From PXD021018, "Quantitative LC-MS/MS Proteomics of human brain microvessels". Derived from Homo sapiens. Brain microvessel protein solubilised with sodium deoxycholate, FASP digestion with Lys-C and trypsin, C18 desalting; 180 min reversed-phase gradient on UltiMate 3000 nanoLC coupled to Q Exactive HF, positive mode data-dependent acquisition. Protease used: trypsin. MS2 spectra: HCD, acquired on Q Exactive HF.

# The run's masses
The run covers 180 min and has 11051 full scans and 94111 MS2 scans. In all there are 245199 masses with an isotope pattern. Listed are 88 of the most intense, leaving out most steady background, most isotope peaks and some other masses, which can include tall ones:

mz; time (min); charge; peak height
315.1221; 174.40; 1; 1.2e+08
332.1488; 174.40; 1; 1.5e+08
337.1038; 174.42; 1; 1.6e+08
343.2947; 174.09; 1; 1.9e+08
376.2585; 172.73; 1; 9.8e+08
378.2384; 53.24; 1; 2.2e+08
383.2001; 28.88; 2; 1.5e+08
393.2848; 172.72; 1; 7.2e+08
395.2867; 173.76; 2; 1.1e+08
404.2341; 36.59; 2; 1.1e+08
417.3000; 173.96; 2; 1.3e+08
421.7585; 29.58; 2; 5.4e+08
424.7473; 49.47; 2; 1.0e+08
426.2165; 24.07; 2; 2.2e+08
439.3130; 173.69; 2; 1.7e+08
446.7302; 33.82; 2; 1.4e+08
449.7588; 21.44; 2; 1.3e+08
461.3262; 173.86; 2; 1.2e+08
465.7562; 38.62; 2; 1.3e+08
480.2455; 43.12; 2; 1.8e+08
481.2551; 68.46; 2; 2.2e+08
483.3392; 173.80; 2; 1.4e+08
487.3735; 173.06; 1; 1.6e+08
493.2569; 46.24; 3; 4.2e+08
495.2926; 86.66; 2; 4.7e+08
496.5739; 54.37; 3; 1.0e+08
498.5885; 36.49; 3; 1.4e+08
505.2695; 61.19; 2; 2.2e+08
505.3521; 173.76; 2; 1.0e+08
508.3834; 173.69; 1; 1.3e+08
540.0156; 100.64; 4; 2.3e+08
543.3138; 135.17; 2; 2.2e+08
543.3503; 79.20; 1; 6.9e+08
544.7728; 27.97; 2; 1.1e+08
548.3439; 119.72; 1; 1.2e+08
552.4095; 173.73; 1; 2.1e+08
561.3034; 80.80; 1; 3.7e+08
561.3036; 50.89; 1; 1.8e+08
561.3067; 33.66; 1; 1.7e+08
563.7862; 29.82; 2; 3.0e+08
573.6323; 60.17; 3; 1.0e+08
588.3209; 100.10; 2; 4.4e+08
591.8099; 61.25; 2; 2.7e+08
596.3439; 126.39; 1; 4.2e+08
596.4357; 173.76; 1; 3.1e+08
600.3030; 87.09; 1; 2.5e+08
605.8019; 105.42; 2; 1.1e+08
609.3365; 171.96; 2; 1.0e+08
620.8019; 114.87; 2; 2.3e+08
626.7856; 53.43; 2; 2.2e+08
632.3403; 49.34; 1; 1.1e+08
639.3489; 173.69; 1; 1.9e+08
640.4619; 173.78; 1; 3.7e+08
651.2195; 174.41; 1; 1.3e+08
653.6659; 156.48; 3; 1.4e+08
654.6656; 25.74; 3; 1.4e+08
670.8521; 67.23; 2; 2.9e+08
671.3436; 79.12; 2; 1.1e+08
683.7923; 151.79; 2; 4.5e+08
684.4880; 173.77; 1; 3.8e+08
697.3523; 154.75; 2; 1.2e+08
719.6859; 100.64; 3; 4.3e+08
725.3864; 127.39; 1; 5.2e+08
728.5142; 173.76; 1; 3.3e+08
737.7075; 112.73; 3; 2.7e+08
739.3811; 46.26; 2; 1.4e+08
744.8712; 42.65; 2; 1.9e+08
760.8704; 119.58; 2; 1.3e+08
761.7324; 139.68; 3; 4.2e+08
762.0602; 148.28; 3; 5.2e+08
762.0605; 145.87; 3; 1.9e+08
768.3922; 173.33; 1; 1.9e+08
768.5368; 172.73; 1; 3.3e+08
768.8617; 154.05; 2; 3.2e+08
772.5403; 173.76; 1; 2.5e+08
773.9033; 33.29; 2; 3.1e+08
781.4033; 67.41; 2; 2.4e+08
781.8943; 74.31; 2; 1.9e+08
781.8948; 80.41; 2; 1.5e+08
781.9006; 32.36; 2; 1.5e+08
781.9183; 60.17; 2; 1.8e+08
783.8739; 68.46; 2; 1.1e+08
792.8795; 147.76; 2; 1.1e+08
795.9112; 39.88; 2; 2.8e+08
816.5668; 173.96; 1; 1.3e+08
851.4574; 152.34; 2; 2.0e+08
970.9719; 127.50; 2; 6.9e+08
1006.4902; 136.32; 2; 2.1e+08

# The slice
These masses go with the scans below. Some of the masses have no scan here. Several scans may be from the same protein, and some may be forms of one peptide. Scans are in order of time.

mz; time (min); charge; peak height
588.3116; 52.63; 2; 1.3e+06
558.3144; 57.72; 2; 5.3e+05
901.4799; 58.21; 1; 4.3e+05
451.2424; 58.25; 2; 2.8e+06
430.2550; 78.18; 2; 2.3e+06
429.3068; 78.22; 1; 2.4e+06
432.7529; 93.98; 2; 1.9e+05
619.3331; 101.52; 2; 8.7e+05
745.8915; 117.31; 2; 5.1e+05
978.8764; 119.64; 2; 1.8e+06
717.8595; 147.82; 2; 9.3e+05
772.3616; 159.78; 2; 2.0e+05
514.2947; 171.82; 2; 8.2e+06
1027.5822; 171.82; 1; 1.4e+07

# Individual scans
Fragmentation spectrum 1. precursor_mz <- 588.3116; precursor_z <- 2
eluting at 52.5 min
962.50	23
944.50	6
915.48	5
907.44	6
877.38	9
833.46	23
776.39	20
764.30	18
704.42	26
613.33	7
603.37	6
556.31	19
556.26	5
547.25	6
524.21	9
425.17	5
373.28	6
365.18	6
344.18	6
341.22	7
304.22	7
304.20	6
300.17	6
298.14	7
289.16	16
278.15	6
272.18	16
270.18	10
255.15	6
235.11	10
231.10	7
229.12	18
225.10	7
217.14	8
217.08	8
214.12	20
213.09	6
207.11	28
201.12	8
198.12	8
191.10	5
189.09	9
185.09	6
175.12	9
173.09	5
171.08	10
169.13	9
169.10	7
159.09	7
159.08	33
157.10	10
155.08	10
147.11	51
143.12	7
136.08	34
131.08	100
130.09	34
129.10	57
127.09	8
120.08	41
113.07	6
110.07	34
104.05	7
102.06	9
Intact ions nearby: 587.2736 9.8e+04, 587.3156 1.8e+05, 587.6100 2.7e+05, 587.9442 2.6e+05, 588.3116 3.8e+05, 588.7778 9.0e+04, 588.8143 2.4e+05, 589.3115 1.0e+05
Proposed sequence: GGVEETTELLK
Probability: 99%
Fragment assignments: [(147.11, "y(1)"), (373.28, "y(3)"), (603.37, "y(5)"), (704.42, "y(6)"), (833.46, "y(7)"), (962.50, "y(8)"), (214.12, "b(3)"), (129.10, "y(1)-H2O"), (130.09, "y(1)-NH3"), (944.50, "y(8)-H2O"), (344.18, "int. TEL"), (102.06, "imm(E)")]

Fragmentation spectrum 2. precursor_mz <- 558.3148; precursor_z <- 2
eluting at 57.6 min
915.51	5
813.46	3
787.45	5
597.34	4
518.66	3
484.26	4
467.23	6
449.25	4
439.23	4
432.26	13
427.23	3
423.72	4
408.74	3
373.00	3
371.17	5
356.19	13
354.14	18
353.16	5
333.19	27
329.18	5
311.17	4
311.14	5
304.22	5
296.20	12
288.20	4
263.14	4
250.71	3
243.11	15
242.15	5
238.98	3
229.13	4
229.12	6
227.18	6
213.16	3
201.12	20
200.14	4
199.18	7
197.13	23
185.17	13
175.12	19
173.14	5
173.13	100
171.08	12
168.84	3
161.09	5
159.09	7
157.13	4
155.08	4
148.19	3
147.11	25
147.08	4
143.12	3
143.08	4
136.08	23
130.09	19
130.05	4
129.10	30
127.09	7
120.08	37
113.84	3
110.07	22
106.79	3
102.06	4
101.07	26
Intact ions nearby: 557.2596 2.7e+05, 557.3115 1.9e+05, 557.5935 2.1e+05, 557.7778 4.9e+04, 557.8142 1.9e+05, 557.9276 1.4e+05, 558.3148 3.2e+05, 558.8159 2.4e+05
Proposed sequence: SLQNQIVWK
Probability: 98%
Fragment assignments: [(147.11, "y(1)"), (333.19, "y(2)"), (432.26, "y(3)"), (787.45, "y(6)"), (915.51, "y(7)"), (201.12, "b(2)"), (329.18, "b(3)"), (129.10, "y(1)-H2O"), (130.09, "y(1)-NH3"), (311.17, "b(3)-H2O"), (173.13, "a(2)"), (356.19, "int. LQN"), (371.17, "int. QNQ"), (484.26, "int. LQNQ"), (101.07, "imm(Q)"), (159.09, "imm(W)")]

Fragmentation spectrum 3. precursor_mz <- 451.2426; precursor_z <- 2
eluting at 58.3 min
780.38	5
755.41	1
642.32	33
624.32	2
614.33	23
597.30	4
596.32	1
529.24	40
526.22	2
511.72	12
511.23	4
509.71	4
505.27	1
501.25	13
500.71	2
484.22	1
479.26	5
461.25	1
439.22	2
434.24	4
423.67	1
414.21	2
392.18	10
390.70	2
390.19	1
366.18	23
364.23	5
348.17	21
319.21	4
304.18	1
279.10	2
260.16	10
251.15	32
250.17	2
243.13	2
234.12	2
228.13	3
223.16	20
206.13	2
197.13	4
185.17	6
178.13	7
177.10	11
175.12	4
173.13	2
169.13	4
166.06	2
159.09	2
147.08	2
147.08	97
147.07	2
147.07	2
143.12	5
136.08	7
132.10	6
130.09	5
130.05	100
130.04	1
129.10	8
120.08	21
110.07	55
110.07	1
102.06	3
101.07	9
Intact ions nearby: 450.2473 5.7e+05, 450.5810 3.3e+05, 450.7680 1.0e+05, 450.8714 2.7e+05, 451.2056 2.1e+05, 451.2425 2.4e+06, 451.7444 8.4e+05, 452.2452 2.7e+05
Proposed sequence: HLDYLIQ
Probability: 95%
Fragment assignments: [(147.08, "y(1)"), (260.16, "y(2)"), (251.15, "b(2)"), (366.18, "b(3)"), (529.24, "b(4)"), (642.32, "b(5)"), (755.41, "b(6)"), (130.05, "y(1)-NH3"), (243.13, "y(2)-NH3"), (348.17, "b(3)-H2O"), (511.23, "b(4)-H2O"), (624.32, "b(5)-H2O"), (223.16, "a(2)"), (501.25, "a(4)"), (614.33, "a(5)"), (279.10, "int. DY"), (392.18, "int. LDY"), (505.27, "int. LDYL"), (101.07, "imm(Q)"), (110.07, "imm(H)"), (136.08, "imm(Y)")]

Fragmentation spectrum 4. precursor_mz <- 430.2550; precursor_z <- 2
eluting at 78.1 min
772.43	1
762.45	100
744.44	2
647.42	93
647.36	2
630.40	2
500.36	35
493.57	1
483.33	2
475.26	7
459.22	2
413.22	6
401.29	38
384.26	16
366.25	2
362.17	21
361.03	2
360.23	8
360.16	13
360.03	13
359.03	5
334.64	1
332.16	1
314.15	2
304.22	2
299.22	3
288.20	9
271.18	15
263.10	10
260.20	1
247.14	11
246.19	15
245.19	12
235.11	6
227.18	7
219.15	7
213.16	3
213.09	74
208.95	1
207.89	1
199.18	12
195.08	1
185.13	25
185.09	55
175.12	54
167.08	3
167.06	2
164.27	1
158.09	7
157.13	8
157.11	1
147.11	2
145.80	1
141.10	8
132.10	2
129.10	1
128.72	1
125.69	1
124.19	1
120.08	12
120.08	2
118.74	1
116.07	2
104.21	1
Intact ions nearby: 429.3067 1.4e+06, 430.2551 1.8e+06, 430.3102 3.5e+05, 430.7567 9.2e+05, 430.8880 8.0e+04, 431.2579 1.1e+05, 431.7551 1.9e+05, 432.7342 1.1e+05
Proposed sequence: PDFVLIR
Probability: 99%
Fragment assignments: [(175.12, "y(1)"), (288.20, "y(2)"), (401.29, "y(3)"), (500.36, "y(4)"), (647.42, "y(5)"), (762.45, "y(6)"), (213.09, "b(2)"), (360.16, "b(3)"), (459.22, "b(4)"), (157.11, "y(1)-H2O"), (158.09, "y(1)-NH3"), (271.18, "y(2)-NH3"), (384.26, "y(3)-NH3"), (483.33, "y(4)-NH3"), (630.40, "y(5)-NH3"), (744.44, "y(6)-H2O"), (195.08, "b(2)-H2O"), (185.09, "a(2)"), (332.16, "a(3)"), (199.18, "int. LI-CO"), (213.16, "int. VL"), (219.15, "int. FV-CO"), (227.18, "int. LI"), (235.11, "int. DF-CO"), (247.14, "int. FV"), (263.10, "int. DF"), (360.23, "int. FVL"), (362.17, "int. DFV"), (475.26, "int. DFVL"), (120.08, "imm(F)")]

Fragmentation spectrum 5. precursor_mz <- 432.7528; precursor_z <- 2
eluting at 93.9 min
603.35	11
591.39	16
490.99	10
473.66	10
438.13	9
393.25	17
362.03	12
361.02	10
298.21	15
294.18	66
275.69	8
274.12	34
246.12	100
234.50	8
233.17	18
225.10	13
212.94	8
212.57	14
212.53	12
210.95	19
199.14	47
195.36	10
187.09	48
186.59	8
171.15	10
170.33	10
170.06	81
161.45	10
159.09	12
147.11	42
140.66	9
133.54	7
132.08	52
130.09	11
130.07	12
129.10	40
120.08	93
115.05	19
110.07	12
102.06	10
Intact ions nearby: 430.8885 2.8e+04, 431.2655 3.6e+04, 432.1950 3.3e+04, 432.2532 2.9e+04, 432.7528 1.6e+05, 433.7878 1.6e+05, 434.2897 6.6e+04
Proposed sequence: SWVVVFK
Probability: 90%
Fragment assignments: [(147.11, "y(1)"), (294.18, "y(2)"), (393.25, "y(3)"), (591.39, "y(5)"), (274.12, "b(2)"), (129.10, "y(1)-H2O"), (130.09, "y(1)-NH3"), (246.12, "a(2)"), (171.15, "int. VV-CO"), (199.14, "int. VV"), (298.21, "int. VVV"), (120.08, "imm(F)"), (159.09, "imm(W)")]

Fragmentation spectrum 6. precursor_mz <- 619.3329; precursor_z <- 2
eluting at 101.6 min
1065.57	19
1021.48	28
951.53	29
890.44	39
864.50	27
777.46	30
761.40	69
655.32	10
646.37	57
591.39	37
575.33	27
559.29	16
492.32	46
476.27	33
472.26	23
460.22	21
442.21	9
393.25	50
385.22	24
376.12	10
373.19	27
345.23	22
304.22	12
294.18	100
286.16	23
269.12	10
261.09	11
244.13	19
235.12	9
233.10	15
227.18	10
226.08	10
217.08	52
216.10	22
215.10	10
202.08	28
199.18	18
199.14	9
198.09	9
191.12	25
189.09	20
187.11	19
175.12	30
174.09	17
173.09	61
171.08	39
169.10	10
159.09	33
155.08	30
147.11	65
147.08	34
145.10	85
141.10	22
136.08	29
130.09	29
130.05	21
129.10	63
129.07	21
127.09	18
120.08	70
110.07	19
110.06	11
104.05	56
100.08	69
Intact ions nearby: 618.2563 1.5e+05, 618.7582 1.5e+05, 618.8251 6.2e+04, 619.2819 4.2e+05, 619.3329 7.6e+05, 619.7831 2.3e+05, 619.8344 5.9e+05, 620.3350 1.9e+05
Relative to scan 5, the neutral mass is about 373.16 Da heavier. The peaks in common include scan 5's y(1), y(2), y(3) and y(5).
Proposed sequence: ATNSSWVVVFK
Probability: 99%
Fragment assignments: [(147.11, "y(1)"), (294.18, "y(2)"), (393.25, "y(3)"), (492.32, "y(4)"), (591.39, "y(5)"), (777.46, "y(6)"), (864.50, "y(7)"), (951.53, "y(8)"), (476.27, "y(8)²⁺"), (1065.57, "y(9)"), (173.09, "b(2)"), (129.10, "y(1)-H2O"), (130.09, "y(1)-NH3"), (155.08, "b(2)-H2O"), (269.12, "b(3)-H2O"), (145.10, "a(2)"), (373.19, "int. SWV"), (385.22, "int. WVV"), (460.22, "int. SSWV"), (472.26, "int. SWVV"), (120.08, "imm(F)"), (159.09, "imm(W)")]

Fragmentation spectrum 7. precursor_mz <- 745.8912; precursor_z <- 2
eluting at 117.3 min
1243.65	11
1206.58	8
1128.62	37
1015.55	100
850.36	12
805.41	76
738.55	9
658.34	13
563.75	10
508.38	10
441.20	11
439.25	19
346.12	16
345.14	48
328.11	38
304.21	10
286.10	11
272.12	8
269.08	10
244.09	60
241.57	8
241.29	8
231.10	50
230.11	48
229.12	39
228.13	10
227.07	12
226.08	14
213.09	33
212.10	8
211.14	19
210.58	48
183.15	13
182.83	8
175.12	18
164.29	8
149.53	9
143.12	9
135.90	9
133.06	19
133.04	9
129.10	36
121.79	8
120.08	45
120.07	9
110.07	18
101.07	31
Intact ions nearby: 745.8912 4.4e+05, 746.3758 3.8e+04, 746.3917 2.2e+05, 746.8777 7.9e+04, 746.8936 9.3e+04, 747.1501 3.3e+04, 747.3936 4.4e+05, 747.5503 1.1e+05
Proposed sequence: KLGTEEFPLIDQT
Probability: 99%
Fragment assignments: [(120.07, "y(1)"), (658.34, "b(6)"), (805.41, "b(7)"), (1015.55, "b(9)"), (1128.62, "b(10)"), (1243.65, "b(11)"), (230.11, "y(2)-H2O"), (231.10, "y(2)-NH3"), (345.14, "y(3)-H2O"), (346.12, "y(3)-NH3"), (183.15, "int. PL-CO"), (211.14, "int. PL"), (229.12, "int. ID"), (244.09, "int. DQ"), (439.25, "int. PLID"), (101.07, "imm(Q)"), (120.08, "imm(F)")]

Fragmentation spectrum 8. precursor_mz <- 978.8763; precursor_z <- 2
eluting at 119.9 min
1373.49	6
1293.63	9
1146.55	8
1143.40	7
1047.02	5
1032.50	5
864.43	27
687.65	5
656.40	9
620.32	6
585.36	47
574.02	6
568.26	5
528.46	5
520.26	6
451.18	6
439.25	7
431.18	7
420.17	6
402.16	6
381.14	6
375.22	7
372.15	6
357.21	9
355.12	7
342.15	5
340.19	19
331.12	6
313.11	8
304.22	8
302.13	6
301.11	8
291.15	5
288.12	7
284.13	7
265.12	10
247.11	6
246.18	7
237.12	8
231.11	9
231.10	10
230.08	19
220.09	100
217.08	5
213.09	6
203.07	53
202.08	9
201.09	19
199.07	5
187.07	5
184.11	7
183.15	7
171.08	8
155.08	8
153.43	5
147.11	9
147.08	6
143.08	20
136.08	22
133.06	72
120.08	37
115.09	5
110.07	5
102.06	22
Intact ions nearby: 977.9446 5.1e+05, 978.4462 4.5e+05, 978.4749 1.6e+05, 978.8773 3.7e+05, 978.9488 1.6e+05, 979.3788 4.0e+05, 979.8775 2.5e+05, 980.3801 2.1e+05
Proposed sequence: not identified

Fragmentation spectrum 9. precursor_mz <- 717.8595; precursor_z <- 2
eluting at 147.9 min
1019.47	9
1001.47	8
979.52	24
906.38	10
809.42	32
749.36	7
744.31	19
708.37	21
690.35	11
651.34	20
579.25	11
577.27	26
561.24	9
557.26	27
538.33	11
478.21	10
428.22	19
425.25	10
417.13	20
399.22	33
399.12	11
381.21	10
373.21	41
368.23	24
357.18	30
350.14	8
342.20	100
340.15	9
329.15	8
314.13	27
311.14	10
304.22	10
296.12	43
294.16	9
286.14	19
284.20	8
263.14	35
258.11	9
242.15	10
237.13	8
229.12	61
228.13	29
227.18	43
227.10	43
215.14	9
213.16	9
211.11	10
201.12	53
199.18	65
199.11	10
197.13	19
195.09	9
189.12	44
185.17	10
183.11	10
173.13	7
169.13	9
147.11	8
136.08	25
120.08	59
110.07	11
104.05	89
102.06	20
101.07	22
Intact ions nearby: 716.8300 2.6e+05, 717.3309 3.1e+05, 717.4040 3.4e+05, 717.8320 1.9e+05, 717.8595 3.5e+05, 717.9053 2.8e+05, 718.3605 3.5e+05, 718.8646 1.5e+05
Proposed sequence: VEQAEFSDLNLVA
Probability: 99%
Fragment assignments: [(189.12, "y(2)"), (229.12, "b(2)"), (357.18, "b(3)"), (428.22, "b(4)"), (557.26, "b(5)"), (906.38, "b(8)"), (1019.47, "b(9)"), (284.20, "y(3)-H2O"), (399.22, "y(4)-NH3"), (211.11, "b(2)-H2O"), (340.15, "b(3)-NH3"), (1001.47, "b(9)-H2O"), (201.12, "a(2)"), (311.14, "int. EQA-H2O"), (329.15, "int. EQA"), (350.14, "int. FSD"), (101.07, "imm(Q)"), (102.06, "imm(E)"), (120.08, "imm(F)")]

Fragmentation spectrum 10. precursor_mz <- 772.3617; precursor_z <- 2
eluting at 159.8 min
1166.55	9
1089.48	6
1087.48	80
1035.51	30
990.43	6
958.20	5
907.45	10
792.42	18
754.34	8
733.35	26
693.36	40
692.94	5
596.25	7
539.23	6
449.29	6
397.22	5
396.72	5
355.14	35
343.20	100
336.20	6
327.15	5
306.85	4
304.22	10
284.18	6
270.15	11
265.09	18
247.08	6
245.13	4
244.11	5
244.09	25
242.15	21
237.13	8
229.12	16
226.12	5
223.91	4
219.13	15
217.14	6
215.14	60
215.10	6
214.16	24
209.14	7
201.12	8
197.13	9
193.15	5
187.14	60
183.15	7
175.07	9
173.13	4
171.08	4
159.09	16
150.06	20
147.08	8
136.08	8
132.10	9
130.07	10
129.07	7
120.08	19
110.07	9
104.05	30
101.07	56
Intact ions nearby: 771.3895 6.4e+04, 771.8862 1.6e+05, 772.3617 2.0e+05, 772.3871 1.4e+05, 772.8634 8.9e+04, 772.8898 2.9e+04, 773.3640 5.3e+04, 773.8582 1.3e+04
Proposed sequence: HVVLDEVDQMLDM
Probability: 99%
Fragment assignments: [(150.06, "y(1)"), (265.09, "y(2)"), (237.13, "b(2)"), (336.20, "b(3)"), (449.29, "b(4)"), (693.36, "b(6)"), (792.42, "b(7)"), (396.72, "b(7)²⁺"), (907.45, "b(8)"), (1035.51, "b(9)"), (1166.55, "b(10)"), (247.08, "y(2)-H2O"), (209.14, "a(2)"), (101.07, "imm(Q)"), (104.05, "imm(M)"), (110.07, "imm(H)")]

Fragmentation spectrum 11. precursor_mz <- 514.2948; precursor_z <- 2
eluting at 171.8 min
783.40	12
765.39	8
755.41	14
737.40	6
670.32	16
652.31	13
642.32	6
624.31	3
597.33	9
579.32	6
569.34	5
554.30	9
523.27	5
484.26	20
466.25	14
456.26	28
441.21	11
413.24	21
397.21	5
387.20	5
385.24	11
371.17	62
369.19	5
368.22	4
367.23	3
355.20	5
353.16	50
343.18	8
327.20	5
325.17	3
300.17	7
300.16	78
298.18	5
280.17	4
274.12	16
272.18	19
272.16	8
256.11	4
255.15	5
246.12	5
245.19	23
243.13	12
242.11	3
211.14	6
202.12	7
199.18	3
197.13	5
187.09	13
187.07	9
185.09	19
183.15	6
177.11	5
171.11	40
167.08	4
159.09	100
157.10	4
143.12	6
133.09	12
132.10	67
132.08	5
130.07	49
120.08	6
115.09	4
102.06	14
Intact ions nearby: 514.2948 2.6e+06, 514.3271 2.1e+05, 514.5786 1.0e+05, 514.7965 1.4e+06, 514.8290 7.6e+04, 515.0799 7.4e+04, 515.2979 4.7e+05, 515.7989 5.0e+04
Proposed sequence: LGELPSWIL
Probability: 99%
Fragment assignments: [(132.10, "y(1)"), (245.19, "y(2)"), (171.11, "b(2)"), (300.16, "b(3)"), (413.24, "b(4)"), (597.33, "b(6)"), (783.40, "b(7)"), (579.32, "b(6)-H2O"), (765.39, "b(7)-H2O"), (143.12, "a(2)"), (272.16, "a(3)"), (385.24, "a(4)"), (755.41, "a(7)"), (280.17, "int. LPS-H2O"), (298.18, "int. LPS"), (353.16, "int. PSW-H2O"), (369.19, "int. SWI-H2O"), (371.17, "int. PSW"), (387.20, "int. SWI"), (397.21, "int. GELP"), (484.26, "int. LPSW"), (102.06, "imm(E)"), (159.09, "imm(W)")]

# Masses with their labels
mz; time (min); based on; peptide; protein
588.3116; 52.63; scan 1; GGVEETTELLK; ALDH3A2
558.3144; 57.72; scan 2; SLQNQIVWK; ALDH3A2
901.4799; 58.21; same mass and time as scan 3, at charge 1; HLDYLIQ; SNAP91 (or a close relative)
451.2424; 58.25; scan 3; HLDYLIQ; SNAP91 (or a close relative)
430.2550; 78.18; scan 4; PDFVLIR; SYN1 (or a close relative)
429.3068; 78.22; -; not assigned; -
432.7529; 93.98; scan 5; SWVVVFK; SNAP91 (or a close relative)
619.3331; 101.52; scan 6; ATNSSWVVVFK; SNAP91
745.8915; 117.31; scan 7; KLGTEEFPLIDQT; SYN1
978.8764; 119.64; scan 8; not assigned; -
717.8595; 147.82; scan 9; VEQAEFSDLNLVA; SYN1
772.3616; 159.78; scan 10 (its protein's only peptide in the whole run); HVVLDEVDQMLDM; DDX21 (rests on one peptide)
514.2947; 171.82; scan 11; LGELPSWIL; ATP5MF
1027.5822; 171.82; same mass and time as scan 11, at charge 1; LGELPSWIL; ATP5MF

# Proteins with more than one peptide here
- Scans 1 and 2: 2 peptides of Aldehyde dehydrogenase family 3 member A2 (ALDH3A2, P51648). These scans cover residues 165-175 and 252-260 of its 485 residues.
- Scans 3, 5 and 6: 3 peptides of Clathrin coat assembly protein AP180 (SNAP91, O60641). These scans cover residues 41-47 and 67-77 of its 907 residues. 2 of the peptides could also come from a close relative.
- Scans 4, 7 and 9: 3 peptides of Synapsin-1 (SYN1, P17600). These scans cover residues 143-155, 180-186 and 238-250 of its 705 residues. 1 of the peptides could also come from a close relative.